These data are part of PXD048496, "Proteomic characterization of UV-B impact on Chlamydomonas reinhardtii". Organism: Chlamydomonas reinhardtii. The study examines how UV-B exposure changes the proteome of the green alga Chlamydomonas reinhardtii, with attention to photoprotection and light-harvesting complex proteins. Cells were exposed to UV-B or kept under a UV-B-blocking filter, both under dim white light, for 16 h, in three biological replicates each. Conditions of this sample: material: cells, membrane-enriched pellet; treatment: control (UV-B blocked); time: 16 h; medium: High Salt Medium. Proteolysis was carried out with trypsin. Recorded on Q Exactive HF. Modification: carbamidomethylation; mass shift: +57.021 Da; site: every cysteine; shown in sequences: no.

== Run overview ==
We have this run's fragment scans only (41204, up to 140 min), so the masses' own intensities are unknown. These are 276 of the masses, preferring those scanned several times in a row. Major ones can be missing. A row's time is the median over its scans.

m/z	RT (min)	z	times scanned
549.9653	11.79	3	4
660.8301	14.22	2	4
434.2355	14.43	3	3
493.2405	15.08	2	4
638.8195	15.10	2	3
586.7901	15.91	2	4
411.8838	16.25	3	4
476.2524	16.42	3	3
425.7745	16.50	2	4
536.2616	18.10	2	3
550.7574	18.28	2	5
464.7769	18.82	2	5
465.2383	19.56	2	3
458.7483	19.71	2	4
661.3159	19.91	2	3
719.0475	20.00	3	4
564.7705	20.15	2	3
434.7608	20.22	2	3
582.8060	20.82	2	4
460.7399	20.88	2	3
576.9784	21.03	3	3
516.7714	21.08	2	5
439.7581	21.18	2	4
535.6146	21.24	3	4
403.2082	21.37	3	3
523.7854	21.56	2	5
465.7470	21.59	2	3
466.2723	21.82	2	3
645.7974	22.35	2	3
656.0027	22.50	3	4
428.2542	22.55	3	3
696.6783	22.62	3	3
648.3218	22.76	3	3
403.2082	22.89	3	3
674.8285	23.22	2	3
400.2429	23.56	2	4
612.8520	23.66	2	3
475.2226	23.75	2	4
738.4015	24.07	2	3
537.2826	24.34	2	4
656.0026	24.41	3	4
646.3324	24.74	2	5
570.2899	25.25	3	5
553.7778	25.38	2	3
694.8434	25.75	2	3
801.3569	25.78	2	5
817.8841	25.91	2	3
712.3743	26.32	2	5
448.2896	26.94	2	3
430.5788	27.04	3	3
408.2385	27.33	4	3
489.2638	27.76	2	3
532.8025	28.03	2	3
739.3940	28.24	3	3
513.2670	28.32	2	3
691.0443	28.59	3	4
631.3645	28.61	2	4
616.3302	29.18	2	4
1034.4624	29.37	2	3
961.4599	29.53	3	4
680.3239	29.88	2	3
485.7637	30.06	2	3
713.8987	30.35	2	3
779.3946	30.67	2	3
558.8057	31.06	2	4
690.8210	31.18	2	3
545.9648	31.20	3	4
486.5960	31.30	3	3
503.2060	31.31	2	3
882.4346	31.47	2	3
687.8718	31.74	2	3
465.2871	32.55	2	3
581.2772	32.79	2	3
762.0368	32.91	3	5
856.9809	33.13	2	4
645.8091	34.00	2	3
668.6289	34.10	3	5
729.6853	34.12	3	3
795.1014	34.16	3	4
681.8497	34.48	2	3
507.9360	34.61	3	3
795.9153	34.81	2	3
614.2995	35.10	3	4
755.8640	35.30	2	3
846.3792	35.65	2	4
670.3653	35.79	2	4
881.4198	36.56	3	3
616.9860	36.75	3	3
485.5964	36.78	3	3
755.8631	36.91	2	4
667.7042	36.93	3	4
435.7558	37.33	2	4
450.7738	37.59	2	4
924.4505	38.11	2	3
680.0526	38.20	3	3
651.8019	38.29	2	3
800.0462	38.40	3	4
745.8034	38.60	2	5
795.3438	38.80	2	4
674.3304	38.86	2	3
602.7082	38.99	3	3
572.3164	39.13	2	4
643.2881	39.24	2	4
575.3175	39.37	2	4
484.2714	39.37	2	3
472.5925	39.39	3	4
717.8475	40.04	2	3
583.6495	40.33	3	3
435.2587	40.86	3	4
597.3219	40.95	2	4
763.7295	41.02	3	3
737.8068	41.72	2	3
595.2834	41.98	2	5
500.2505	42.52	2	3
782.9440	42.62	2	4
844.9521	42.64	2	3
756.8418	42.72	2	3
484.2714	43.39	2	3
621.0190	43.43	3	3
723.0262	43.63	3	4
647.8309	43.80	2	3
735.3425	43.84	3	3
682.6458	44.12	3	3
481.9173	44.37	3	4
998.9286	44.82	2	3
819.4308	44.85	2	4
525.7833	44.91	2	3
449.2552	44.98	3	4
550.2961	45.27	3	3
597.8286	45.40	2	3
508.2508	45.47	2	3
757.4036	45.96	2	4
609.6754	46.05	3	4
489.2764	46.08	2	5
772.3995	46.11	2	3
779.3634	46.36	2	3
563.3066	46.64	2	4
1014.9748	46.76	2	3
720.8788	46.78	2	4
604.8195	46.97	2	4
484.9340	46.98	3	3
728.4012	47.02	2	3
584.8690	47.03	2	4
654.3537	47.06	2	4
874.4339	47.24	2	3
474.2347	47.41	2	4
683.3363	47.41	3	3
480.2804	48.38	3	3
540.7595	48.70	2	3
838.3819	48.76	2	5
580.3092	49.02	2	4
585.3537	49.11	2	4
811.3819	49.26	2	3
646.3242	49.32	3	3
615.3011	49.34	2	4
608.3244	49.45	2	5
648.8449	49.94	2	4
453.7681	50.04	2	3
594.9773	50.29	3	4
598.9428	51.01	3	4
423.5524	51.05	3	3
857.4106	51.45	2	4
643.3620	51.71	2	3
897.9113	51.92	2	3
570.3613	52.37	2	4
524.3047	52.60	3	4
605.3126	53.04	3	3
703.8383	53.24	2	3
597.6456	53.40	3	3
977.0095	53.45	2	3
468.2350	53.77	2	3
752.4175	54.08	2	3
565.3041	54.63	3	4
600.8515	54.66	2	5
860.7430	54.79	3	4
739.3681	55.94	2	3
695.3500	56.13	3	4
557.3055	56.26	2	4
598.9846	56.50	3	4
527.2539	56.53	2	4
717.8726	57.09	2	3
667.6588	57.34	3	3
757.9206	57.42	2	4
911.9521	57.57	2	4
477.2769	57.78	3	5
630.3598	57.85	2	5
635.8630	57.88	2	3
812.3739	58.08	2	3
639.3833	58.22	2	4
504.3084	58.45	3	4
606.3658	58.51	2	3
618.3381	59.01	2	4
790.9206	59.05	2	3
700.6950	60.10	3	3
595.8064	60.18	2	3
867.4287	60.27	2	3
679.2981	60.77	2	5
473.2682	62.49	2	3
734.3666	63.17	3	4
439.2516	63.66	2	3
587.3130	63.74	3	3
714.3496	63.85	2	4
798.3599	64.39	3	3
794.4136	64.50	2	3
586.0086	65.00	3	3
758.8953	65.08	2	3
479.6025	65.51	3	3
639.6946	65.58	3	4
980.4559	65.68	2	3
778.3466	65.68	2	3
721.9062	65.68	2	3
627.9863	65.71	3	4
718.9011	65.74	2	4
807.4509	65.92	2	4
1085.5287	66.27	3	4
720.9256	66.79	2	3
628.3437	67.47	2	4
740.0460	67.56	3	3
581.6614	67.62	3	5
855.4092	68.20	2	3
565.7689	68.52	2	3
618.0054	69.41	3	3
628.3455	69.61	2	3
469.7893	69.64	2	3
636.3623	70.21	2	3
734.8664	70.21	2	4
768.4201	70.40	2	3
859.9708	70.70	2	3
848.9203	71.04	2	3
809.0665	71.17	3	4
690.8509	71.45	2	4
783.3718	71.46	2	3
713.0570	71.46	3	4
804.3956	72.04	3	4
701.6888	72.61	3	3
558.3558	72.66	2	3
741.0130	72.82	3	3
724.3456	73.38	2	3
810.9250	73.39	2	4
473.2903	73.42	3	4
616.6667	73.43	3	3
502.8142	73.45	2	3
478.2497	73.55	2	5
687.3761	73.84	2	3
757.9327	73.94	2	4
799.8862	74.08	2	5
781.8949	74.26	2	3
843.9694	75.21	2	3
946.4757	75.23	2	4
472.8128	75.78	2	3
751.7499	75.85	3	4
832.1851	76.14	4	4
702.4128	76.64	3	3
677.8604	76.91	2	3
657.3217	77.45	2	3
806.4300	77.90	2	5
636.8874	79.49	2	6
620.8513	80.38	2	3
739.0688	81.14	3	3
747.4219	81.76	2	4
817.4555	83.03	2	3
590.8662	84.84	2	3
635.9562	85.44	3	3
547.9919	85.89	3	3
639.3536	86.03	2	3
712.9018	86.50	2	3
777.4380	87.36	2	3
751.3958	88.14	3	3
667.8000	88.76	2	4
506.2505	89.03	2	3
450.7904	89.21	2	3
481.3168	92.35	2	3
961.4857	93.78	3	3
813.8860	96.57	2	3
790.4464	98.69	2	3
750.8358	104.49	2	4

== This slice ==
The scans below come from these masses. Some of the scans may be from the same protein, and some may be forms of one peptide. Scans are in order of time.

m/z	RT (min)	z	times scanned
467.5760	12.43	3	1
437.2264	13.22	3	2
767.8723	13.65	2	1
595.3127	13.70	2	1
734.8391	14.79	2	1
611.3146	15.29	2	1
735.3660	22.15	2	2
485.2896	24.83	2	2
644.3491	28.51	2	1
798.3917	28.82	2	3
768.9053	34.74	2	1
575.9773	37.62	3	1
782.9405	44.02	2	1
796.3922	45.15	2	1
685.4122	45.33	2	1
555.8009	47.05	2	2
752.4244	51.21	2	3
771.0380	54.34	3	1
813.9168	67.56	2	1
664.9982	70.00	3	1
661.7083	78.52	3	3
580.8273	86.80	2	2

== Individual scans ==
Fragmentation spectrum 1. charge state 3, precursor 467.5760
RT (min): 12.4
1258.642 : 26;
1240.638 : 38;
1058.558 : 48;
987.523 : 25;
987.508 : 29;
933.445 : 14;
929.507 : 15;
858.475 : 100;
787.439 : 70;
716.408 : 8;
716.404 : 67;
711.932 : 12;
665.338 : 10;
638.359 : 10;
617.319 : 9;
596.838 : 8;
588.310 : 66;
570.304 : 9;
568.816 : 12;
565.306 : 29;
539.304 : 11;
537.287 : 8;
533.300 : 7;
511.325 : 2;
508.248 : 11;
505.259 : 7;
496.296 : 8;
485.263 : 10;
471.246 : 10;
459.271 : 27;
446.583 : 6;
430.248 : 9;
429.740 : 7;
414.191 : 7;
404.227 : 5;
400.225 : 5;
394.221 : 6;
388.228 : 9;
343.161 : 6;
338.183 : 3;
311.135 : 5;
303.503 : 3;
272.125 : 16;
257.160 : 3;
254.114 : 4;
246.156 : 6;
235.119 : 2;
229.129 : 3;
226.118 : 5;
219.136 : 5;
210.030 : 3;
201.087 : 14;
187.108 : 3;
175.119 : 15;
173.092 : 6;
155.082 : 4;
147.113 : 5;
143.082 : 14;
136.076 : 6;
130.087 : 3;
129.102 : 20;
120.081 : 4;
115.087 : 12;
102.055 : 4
Putative peptide: AAEAAEAAKEAAAAR - 99%
Protein: Uncharacterized protein (CHLRE_01g038850v5, A0A2K3E781)
Assigned peaks: 102.055 (imm(E)); 115.087 (a2); 143.082 (b2); 173.092 (internal-AE-CO); 175.119 (y1); 201.087 (internal-AE); 229.129 (y2-NH3); 246.156 (y2); 254.114 (b3-H2O); 272.125 (b3); 343.161 (b4); 388.228 (y4); 394.221 (y8²⁺); 414.191 (b5); 429.740 (y9²⁺); 459.271 (y5); 485.263 (y10-H2O²⁺); 565.306 (y12²⁺); 570.304 (y6-H2O); 588.310 (y6); 665.338 (y14²⁺); 716.404 (y7); 787.439 (y8); 858.475 (y9); 987.523 (y10); 1058.558 (y11); 1240.638 (y13-H2O); 1258.642 (y13)

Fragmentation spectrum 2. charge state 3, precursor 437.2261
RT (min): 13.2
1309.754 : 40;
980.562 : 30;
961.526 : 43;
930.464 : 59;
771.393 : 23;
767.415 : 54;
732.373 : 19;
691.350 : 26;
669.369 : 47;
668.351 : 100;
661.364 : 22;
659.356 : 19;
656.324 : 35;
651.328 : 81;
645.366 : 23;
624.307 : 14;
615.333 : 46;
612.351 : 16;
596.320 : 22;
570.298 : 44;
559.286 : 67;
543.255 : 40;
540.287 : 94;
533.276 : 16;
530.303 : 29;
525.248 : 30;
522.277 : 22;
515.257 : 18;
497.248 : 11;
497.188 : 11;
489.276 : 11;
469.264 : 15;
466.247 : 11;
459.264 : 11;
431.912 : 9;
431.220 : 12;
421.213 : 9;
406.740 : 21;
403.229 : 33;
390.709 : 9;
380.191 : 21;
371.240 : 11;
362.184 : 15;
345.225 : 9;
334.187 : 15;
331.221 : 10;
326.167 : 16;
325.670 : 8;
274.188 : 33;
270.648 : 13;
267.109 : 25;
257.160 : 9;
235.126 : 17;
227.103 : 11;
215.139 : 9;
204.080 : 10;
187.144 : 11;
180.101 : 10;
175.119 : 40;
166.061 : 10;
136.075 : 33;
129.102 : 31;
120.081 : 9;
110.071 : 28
Putative peptide: (fo)-HTLYVQHEVR - 85%
Protein: Uncharacterized protein (CHLRE_17g722750v5, A8J6H7)
Assigned peaks: 110.071 (imm(H)); 136.075 (imm(Y)); 166.061 (b1); 175.119 (y1); 187.144 (internal-TL-CO); 215.139 (internal-TL); 257.160 (y2-NH3); 267.109 (b2); 270.648 (y4²⁺); 274.188 (y2); 325.670 (y5-H2O²⁺); 326.167 (y5-NH3²⁺); 362.184 (b3-H2O); 380.191 (b3); 403.229 (y3); 431.220 (prec-H2O³⁺); 515.257 (a4); 522.277 (y4-H2O); 525.248 (b4-H2O); 540.287 (y4); 543.255 (b4); 624.307 (b5-H2O); 651.328 (y5-NH3); 668.351 (y5); 767.415 (y6)

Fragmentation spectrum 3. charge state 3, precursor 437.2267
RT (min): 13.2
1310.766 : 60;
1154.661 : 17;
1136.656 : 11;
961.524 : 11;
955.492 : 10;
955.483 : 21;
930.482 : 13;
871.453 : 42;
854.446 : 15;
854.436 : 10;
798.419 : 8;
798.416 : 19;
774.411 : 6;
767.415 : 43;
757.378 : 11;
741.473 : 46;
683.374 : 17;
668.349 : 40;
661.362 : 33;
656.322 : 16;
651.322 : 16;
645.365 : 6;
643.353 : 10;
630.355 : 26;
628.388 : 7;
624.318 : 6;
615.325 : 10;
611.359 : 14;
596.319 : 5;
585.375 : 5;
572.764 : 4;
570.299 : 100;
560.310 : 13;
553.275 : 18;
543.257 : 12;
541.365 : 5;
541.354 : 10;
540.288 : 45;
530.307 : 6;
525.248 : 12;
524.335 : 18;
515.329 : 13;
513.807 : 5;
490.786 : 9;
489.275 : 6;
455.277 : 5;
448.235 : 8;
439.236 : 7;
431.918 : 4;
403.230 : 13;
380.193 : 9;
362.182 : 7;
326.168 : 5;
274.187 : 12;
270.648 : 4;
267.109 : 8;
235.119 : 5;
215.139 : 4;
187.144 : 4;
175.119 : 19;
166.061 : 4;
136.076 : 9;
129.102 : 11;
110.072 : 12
The same precursor as scan 2 and at about the same time. Recurring here: scan 2's b4, y1, y2, y3, y4, y4²⁺, y5 and y6.
Putative peptide: (fo)-HTLYVQHEVR - 85%
Protein: Uncharacterized protein (CHLRE_17g722750v5, A8J6H7)
Assigned peaks: 110.072 (imm(H)); 136.076 (imm(Y)); 166.061 (b1); 175.119 (y1); 267.109 (b2); 270.648 (y4²⁺); 274.187 (y2); 326.168 (y5-NH3²⁺); 362.182 (b3-H2O); 380.193 (b3); 403.230 (y3); 525.248 (b4-H2O); 540.288 (y4); 543.257 (b4); 624.318 (b5-H2O); 651.322 (y5-NH3); 668.349 (y5); 767.415 (y6); 930.482 (y7)

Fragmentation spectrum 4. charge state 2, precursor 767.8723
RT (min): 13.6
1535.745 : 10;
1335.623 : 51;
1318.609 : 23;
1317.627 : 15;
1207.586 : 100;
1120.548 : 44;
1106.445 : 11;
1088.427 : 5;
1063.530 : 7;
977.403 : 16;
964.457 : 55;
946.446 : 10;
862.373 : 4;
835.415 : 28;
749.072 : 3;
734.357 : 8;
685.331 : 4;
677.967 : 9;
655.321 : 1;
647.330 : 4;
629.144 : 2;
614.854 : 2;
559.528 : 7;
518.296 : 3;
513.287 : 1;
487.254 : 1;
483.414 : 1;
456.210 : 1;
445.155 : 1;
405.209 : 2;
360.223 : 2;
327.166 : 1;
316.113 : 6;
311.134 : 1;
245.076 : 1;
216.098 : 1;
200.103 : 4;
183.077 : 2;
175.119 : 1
Putative peptide: AQQSGVETSELTER - 99%
Protein: cysteine--tRNA ligase (CHLRE_01g069472v5, A0A2K3E8I8)
Assigned peaks: 175.119 (y1); 183.077 (b2-NH3); 200.103 (b2); 216.098 (internal-QS); 311.134 (b3-NH3); 405.209 (y3); 518.296 (y4); 647.330 (y5); 734.357 (y6); 835.415 (y7); 946.446 (y8-H2O); 964.457 (y8); 1063.530 (y9); 1120.548 (y10); 1207.586 (y11); 1317.627 (y12-H2O); 1318.609 (y12-NH3); 1335.623 (y12)

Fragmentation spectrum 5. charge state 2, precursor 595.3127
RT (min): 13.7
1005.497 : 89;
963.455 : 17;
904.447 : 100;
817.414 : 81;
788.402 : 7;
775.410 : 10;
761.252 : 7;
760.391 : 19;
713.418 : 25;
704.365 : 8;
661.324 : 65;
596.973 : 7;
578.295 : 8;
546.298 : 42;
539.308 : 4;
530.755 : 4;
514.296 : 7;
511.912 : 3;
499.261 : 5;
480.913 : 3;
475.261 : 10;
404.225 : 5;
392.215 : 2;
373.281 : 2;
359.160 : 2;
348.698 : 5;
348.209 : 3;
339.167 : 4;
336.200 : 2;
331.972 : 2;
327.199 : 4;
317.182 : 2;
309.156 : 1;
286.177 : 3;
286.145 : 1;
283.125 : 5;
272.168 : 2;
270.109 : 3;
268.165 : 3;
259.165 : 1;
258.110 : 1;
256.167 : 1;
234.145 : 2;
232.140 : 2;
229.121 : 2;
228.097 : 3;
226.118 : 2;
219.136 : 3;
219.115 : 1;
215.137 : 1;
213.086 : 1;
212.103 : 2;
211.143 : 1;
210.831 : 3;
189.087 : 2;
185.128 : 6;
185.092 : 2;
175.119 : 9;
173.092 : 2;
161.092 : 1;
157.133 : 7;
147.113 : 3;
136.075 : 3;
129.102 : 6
Putative peptide: ALTSGVDAATAGR - 99%
Protein: Uncharacterized protein (CHLRE_02g144005v5, A0A2K3E3X9)
Assigned peaks: 157.133 (a2); 161.092 (internal-TS-CO); 173.092 (internal-AT); 175.119 (y1); 185.128 (b2); 189.087 (internal-TS); 215.137 (internal-LT); 232.140 (y2); 258.110 (internal-DAA); 268.165 (b3-H2O); 286.177 (b3); 404.225 (y4); 475.261 (y5); 546.298 (y6); 661.324 (y7); 760.391 (y8); 817.414 (y9); 904.447 (y10); 1005.497 (y11)

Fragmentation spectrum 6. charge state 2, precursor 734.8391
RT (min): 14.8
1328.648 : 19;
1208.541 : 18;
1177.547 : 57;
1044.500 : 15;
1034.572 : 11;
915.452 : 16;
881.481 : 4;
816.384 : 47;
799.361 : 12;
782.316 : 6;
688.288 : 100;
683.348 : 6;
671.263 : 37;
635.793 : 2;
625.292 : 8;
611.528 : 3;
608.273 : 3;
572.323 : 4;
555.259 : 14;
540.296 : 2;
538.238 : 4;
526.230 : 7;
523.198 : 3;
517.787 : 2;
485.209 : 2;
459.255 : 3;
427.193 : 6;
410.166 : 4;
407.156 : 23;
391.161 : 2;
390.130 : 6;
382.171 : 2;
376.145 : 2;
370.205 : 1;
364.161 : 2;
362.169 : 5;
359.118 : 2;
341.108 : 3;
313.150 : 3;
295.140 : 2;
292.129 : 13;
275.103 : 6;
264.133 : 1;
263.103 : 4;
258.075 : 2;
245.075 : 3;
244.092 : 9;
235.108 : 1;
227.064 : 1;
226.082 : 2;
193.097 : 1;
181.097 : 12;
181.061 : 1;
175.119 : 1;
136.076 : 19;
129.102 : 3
Putative peptide: YQDFVKPGSANQD - 99%
Protein: Chlorophyll a-b binding protein, chloroplastic (LhcI-1, Q75VZ0)
Assigned peaks: 136.076 (imm(Y)); 235.108 (internal-DF-CO); 244.092 (y2-H2O); 245.075 (y2-NH3); 263.103 (internal-DF); 264.133 (a2); 275.103 (b2-NH3); 292.129 (b2); 313.150 (internal-PGSA); 359.118 (y3-NH3); 362.169 (internal-DFV); 370.205 (internal-KPGS); 376.145 (y3); 390.130 (b3-NH3); 391.161 (internal-QDF); 407.156 (b3); 427.193 (internal-PGSAN); 671.263 (y7-NH3); 688.288 (y7); 799.361 (y8-NH3); 816.384 (y8); 915.452 (y9); 1044.500 (y10-H2O); 1177.547 (y11)

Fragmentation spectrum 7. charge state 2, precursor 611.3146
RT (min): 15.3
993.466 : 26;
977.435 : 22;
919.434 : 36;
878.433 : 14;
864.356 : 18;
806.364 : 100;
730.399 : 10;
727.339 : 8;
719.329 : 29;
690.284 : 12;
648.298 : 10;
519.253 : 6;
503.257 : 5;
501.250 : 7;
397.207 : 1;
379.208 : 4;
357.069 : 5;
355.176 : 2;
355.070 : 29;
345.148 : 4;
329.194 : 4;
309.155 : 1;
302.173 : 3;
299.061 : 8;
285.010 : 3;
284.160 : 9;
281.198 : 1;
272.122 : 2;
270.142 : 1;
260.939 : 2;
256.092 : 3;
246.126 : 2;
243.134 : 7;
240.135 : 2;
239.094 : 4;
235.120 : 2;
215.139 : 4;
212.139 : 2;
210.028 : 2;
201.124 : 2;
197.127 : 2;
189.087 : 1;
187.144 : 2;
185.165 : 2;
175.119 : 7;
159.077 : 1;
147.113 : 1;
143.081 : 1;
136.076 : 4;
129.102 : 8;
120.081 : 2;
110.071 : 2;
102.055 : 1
Putative peptide: STLLSAEEQSR via the M+1 peak - 90%
Protein: Uncharacterized protein (CHLRE_06g280050v5, A0A2K3DPK1)
Assigned peaks: 102.055 (imm(E)); 159.077 (internal-SA); 175.119 (y1); 187.144 (internal-TL-CO); 189.087 (b2); 197.127 (internal-TL-H2O); 201.124 (internal-LS); 215.139 (internal-TL); 284.160 (b3-H2O); 302.173 (b3); 501.250 (y4-H2O); 519.253 (y4); 648.298 (y5); 719.329 (y6); 806.364 (y7); 919.434 (y8)

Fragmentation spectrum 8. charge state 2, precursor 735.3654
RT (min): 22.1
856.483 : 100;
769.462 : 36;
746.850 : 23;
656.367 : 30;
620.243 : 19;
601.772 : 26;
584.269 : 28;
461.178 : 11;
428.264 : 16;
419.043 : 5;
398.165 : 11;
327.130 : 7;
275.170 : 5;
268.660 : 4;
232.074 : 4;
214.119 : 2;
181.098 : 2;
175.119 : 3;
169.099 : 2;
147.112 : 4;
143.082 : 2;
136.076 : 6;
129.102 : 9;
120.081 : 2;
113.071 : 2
Putative peptide: TDPDNASLVEVGPR - 90%
Protein: Brix domain-containing protein (CHLRE_02g095400v5, A0A2K3E1Y3)
Assigned peaks: 175.119 (y1); 327.130 (internal-PDN); 398.165 (internal-PDNA); 428.264 (y4); 656.367 (y6); 769.462 (y7); 856.483 (y8)

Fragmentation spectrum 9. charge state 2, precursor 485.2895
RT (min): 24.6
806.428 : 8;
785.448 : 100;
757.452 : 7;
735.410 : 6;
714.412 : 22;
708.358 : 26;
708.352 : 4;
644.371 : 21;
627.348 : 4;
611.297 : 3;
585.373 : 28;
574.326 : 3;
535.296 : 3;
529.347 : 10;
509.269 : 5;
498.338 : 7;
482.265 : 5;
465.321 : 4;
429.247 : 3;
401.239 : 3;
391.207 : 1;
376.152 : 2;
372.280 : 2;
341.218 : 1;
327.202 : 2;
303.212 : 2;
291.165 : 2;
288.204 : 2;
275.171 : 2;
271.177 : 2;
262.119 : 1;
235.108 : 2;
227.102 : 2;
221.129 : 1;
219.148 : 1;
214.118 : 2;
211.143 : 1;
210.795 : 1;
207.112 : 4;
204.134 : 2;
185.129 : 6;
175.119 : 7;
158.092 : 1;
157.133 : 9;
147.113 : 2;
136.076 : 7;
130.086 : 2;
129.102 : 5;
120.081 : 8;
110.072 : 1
Putative peptide: AIAESPLLR - 99%
Protein: Dynamin N-terminal domain-containing protein (CHLRE_12g557250v5, A8JGY8)
Assigned peaks: 157.133 (a2); 158.092 (y1-NH3); 175.119 (y1); 185.129 (b2); 211.143 (internal-PL); 271.177 (y2-NH3); 288.204 (y2); 498.338 (y4); 585.373 (y5); 714.412 (y6); 785.448 (y7)

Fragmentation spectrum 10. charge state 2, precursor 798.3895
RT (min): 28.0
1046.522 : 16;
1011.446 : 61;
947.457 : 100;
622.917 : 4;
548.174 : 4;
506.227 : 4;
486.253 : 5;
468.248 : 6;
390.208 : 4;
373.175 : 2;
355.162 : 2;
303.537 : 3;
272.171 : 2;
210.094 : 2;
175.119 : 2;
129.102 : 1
Putative peptide: LGDTVVPM(ox)YVDQSR - 90%
Protein: ABC transporter domain-containing protein (CHLRE_07g335400v5, A8JCJ9)
Assigned peaks: 175.119 (y1); 373.175 (y3-NH3); 390.208 (y3); 468.248 (b5-H2O); 486.253 (b5); 506.227 (y8²⁺); 947.457 (y8-CH4SO); 1011.446 (y8); 1046.522 (y9-CH4SO)

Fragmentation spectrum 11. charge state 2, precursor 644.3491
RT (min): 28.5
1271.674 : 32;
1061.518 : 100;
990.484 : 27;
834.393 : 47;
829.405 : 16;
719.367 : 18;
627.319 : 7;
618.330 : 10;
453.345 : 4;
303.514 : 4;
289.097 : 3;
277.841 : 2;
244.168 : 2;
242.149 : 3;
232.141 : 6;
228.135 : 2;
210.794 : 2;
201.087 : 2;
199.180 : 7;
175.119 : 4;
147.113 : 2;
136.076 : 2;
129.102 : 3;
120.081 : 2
Putative peptide: ILAGVDTSLADGR - 99%
Protein: ABC transporter domain-containing protein (CHLRE_07g335400v5, A8JCJ9)
Assigned peaks: 175.119 (y1); 199.180 (a2); 228.135 (internal-AGV); 232.141 (y2); 242.149 (internal-LAG); 719.367 (y7); 834.393 (y8); 990.484 (y10); 1061.518 (y11)

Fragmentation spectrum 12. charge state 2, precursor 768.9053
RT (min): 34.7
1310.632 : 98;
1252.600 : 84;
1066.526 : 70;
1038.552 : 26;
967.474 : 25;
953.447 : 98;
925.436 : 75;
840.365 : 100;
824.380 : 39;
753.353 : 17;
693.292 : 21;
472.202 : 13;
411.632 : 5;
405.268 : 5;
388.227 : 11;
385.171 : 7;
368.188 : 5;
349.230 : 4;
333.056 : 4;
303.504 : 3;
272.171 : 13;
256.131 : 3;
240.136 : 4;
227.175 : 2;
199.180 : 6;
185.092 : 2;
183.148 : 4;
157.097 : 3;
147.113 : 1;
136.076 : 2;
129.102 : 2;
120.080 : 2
Putative peptide: LLGGGTLTASYDAAAR - 90%
Protein: Uncharacterized protein (CHLRE_17g722750v5, A8J6H7)
Assigned peaks: 136.076 (imm(Y)); 199.180 (a2); 227.175 (b2); 388.227 (y4); 753.353 (y7); 824.380 (y8); 925.436 (y9); 1310.632 (y14)

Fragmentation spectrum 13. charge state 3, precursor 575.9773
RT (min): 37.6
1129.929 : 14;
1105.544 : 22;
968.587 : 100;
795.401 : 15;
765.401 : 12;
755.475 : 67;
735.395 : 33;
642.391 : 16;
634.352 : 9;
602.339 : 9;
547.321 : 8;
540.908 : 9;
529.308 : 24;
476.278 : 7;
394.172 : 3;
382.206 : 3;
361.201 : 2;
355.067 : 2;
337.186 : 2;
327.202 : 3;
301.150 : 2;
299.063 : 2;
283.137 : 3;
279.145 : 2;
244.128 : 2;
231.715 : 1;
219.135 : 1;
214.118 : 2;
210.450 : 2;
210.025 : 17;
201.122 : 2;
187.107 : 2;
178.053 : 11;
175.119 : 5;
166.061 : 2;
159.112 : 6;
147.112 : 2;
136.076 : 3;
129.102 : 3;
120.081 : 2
Putative peptide: KVFSEFGPVTSASITR - 90%
Protein: Uncharacterized protein (CHLRE_01g038850v5, A0A2K3E781)
Assigned peaks: 120.081 (imm(F)); 175.119 (y1); 476.278 (y4); 529.308 (y5-H2O); 547.321 (y5); 634.352 (y6); 735.395 (y7); 795.401 (b7)

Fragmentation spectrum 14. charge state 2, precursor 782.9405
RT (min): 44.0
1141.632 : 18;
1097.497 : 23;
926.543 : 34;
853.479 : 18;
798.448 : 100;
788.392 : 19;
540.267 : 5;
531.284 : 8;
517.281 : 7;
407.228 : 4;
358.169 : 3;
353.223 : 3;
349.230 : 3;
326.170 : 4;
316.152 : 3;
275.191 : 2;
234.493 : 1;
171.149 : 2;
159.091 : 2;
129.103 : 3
Putative peptide: (pyro)-QLTVDVKPGLPTGTR - 90%
Protein: Uncharacterized protein (CHLRE_12g511050v5, A8IKR9)
Assigned peaks: 316.152 (internal-TVD); 326.170 (b3); 407.228 (b4-H2O); 531.284 (y5); 540.267 (b5); 798.448 (y8); 926.543 (y9)

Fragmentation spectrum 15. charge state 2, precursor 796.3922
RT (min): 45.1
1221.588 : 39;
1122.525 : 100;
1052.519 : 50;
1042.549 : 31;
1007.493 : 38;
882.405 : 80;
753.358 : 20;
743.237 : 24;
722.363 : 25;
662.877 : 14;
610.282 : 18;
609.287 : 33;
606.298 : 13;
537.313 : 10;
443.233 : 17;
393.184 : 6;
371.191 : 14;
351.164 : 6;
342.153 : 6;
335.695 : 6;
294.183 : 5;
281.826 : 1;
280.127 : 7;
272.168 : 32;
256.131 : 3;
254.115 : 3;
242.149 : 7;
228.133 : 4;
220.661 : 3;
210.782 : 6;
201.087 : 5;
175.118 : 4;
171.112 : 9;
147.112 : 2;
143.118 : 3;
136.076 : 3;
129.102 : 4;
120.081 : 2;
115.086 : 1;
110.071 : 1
Putative peptide: VAAEVDGEVLGEEFK - 99%
Protein: 40S ribosomal protein S6 (CHLRE_09g400650v5, A8J1G8)
Assigned peaks: 120.081 (imm(F)); 129.102 (y1-H2O); 143.118 (a2); 147.112 (y1); 171.112 (b2); 201.087 (internal-AE); 242.149 (b3); 294.183 (y2); 371.191 (b4); 609.287 (y5); 722.363 (y6); 1007.493 (y9); 1122.525 (y10); 1221.588 (y11)
Probable co-eluting peptide: QAPASSGIEFYGPNR (2+), giving 175.118 (y1); 443.233 (y4); 606.298 (y5); 882.405 (y7); 1052.519 (y9)

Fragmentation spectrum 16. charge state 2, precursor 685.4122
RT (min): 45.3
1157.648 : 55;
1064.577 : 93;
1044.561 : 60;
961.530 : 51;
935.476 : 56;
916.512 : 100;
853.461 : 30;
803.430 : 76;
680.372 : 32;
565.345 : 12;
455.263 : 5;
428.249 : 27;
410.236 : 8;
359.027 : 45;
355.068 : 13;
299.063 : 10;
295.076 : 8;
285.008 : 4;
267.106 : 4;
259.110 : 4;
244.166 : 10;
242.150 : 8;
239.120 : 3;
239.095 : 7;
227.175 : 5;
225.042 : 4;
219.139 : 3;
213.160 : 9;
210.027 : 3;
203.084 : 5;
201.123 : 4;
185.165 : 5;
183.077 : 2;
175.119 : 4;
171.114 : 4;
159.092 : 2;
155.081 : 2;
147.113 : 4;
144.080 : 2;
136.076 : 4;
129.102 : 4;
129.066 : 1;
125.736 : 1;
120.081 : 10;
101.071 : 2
Putative peptide: VLIQITQNLATR - 90%
Protein: Dynamin N-terminal domain-containing protein (CHLRE_12g557250v5, A8JGY8)
Assigned peaks: 101.071 (imm(Q)); 175.119 (y1); 185.165 (a2); 213.160 (b2); 803.430 (y7); 916.512 (y8); 1044.561 (y9); 1157.648 (y10)

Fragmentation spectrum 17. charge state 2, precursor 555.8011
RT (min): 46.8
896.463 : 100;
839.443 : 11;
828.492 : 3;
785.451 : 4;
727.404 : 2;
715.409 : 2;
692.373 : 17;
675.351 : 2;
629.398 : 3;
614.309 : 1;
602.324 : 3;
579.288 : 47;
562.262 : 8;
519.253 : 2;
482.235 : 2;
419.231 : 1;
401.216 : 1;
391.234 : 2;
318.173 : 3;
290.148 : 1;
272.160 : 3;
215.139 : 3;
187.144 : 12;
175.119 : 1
Putative peptide: TLGFLPGYSR - 99%
Protein: Plastid lipid-associated protein/fibrillin conserved domain-containing protein (CHLRE_07g325736v5, A0A2K3DJF7)
Assigned peaks: 175.119 (y1); 187.144 (a2); 215.139 (b2); 272.160 (b3); 290.148 (y5²⁺); 391.234 (a4); 401.216 (b4-H2O); 419.231 (b4); 482.235 (y4); 562.262 (y5-NH3); 579.288 (y5); 675.351 (y6-NH3); 692.373 (y6); 839.443 (y7); 896.463 (y8)

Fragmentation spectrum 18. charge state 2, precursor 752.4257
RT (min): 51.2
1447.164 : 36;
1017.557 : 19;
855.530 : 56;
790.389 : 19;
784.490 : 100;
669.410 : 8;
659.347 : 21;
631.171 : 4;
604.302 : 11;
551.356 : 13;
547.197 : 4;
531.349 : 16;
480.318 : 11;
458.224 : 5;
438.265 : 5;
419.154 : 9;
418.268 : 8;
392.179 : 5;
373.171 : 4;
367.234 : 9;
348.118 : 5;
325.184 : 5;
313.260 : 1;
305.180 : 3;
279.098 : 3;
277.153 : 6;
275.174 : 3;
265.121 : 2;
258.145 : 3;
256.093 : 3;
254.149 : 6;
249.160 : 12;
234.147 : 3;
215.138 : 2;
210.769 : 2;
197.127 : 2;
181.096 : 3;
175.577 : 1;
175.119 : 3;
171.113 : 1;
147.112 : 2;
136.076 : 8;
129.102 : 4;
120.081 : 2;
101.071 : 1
Putative peptide: LYDSAVAPGVLLASK - 99%
Protein: Tyrosine-protein kinase ephrin type A/B receptor-like domain-containing protein (CHLRE_16g650600v5, A8J9H7)
Assigned peaks: 129.102 (y1-H2O); 136.076 (imm(Y)); 147.112 (y1); 171.113 (internal-AV); 234.147 (y2); 249.160 (a2); 254.149 (internal-PGV); 258.145 (internal-SAV); 277.153 (b2); 279.098 (internal-YD); 305.180 (y3); 325.184 (internal-VAPG); 367.234 (internal-PGVL); 373.171 (internal-DSAV); 392.179 (b3); 418.268 (y4); 480.318 (internal-PGVLL); 531.349 (y5); 551.356 (internal-PGVLLA); 784.490 (y8); 855.530 (y9)

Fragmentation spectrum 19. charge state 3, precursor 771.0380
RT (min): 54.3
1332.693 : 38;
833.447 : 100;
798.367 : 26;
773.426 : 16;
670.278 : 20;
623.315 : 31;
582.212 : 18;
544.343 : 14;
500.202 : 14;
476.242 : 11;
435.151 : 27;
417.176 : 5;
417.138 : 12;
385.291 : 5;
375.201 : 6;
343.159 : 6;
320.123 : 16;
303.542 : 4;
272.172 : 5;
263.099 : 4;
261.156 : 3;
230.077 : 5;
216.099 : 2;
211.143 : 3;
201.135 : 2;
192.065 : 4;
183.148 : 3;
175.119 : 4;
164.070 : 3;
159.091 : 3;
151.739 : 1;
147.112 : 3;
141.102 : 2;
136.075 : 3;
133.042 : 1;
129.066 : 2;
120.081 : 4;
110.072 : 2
Putative peptide: (fo)-YQDFVKPGSANQDPIFTNNK - 85%
Protein: Chlorophyll a-b binding protein, chloroplastic (LhcI-1, Q75VZ0)
Assigned peaks: 120.081 (imm(F)); 136.075 (imm(Y)); 147.112 (y1); 164.070 (a1); 183.148 (internal-PI-CO); 192.065 (b1); 211.143 (internal-PI); 216.099 (internal-TN); 261.156 (y2); 320.123 (b2); 375.201 (y3); 417.138 (b3-H2O); 435.151 (b3); 476.242 (y4); 582.212 (b4); 623.315 (y5); 833.447 (y7)

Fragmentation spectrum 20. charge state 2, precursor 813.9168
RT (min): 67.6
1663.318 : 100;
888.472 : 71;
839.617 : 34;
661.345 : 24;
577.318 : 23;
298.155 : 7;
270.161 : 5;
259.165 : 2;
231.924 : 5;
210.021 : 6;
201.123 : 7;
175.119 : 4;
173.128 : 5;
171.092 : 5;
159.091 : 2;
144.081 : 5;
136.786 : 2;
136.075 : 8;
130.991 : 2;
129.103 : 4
Putative peptide: no confident match

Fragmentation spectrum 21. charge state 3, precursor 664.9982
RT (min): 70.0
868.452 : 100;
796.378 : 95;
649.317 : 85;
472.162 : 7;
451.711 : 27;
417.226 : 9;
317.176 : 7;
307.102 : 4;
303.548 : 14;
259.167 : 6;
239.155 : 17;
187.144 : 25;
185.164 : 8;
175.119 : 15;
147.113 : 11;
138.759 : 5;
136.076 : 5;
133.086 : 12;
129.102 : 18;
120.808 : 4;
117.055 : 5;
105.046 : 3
Putative peptide: unassigned

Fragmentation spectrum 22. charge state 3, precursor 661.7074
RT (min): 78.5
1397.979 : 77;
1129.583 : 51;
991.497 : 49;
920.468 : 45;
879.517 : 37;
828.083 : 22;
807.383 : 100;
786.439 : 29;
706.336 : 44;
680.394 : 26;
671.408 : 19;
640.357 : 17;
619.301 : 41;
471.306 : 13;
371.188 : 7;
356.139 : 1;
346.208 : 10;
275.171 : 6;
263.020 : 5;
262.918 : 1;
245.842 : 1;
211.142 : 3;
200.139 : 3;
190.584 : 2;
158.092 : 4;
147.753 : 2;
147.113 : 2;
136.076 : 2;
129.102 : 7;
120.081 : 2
Putative peptide: AKPLVEQLIAITSGTDAGAK - 99%
Protein: Plastid lipid-associated protein/fibrillin conserved domain-containing protein (CHLRE_07g325736v5, A0A2K3DJF7)
Assigned peaks: 129.102 (y1-H2O); 147.113 (y1); 200.139 (b2); 211.142 (internal-PL); 275.171 (y3); 346.208 (y4); 619.301 (y7); 680.394 (internal-PLVEQL); 706.336 (y8); 807.383 (y9); 920.468 (y10); 991.497 (y11)

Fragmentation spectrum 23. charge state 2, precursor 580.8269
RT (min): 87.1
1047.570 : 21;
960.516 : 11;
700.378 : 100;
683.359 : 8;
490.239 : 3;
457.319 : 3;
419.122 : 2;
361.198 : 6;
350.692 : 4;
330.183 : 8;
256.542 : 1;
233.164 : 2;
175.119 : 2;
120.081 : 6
Putative peptide: LSFLPIEWR - 99%
Protein: Uncharacterized protein (CHLRE_17g722750v5, A8J6H7)
Assigned peaks: 120.081 (imm(F)); 175.119 (y1); 330.183 (b3-H2O); 350.692 (y5²⁺); 361.198 (y2); 490.239 (y3); 700.378 (y5); 1047.570 (y8)

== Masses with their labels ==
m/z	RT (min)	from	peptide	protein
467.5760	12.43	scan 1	AAEAAEAAKEAAAAR	Uncharacterized protein (A0A2K3E781)
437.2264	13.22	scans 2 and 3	(fo)-HTLYVQHEVR	Uncharacterized protein (A8J6H7)
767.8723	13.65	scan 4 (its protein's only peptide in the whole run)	AQQSGVETSELTER	cysteine--tRNA ligase (A0A2K3E8I8) (rests on one peptide)
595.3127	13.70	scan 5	ALTSGVDAATAGR	Uncharacterized protein (A0A2K3E3X9)
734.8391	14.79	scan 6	YQDFVKPGSANQD	LhcI-1
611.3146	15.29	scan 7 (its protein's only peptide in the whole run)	STLLSAEEQSR via the M+1 peak	Uncharacterized protein (A0A2K3DPK1) (rests on one peptide)
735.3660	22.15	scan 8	TDPDNASLVEVGPR	Brix domain-containing protein (A0A2K3E1Y3)
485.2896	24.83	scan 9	AIAESPLLR	Dynamin N-terminal domain-containing protein (A8JGY8)
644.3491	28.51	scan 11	ILAGVDTSLADGR	ABC transporter domain-containing protein (A8JCJ9)
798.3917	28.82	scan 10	LGDTVVPM(ox)YVDQSR	ABC transporter domain-containing protein (A8JCJ9)
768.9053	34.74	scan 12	LLGGGTLTASYDAAAR	Uncharacterized protein (A8J6H7)
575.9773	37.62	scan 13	KVFSEFGPVTSASITR	Uncharacterized protein (A0A2K3E781)
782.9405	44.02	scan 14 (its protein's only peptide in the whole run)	(pyro)-QLTVDVKPGLPTGTR	Uncharacterized protein (A8IKR9) (rests on one peptide)
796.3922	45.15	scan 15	VAAEVDGEVLGEEFK	40S ribosomal protein S6 (A8J1G8)
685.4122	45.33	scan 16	VLIQITQNLATR	Dynamin N-terminal domain-containing protein (A8JGY8)
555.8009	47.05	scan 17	TLGFLPGYSR	Plastid lipid-associated protein/fibrillin conserved domain-containing protein (A0A2K3DJF7)
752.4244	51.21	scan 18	LYDSAVAPGVLLASK	Tyrosine-protein kinase ephrin type A/B receptor-like domain-containing protein (A8J9H7)
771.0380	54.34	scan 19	(fo)-YQDFVKPGSANQDPIFTNNK	LhcI-1
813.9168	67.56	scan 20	unknown	-
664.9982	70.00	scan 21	unknown	-
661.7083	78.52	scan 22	AKPLVEQLIAITSGTDAGAK	Plastid lipid-associated protein/fibrillin conserved domain-containing protein (A0A2K3DJF7)
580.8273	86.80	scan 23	LSFLPIEWR	Uncharacterized protein (A8J6H7)

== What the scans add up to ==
- Scans 1 and 13: 2 peptides of Uncharacterized protein (CHLRE_01g038850v5, A0A2K3E781). These scans cover residues 284-298 and 667-682 of its 1260 residues.
- Scans 2, 3, 12 and 23: 3 peptides of Uncharacterized protein (CHLRE_17g722750v5, A8J6H7). These scans cover residues 15-23, 198-207 and 301-316 of its 363 residues.
- Scans 6 and 19: 2 peptides of Chlorophyll a-b binding protein, chloroplastic (LhcI-1, Q75VZ0). These scans cover residues 165-184 of its 264 residues.
- Scans 9 and 16: 2 peptides of Dynamin N-terminal domain-containing protein (CHLRE_12g557250v5, A8JGY8). These scans cover residues 49-57 and 238-249 of its 452 residues.
- Scans 10 and 11: 2 peptides of ABC transporter domain-containing protein (CHLRE_07g335400v5, A8JCJ9). These scans cover residues 141-153 and 475-488 of its 647 residues.
- Scans 17 and 22: 2 peptides of Plastid lipid-associated protein/fibrillin conserved domain-containing protein (CHLRE_07g325736v5, A0A2K3DJF7). These scans cover residues 68-87 and 168-177 of its 530 residues.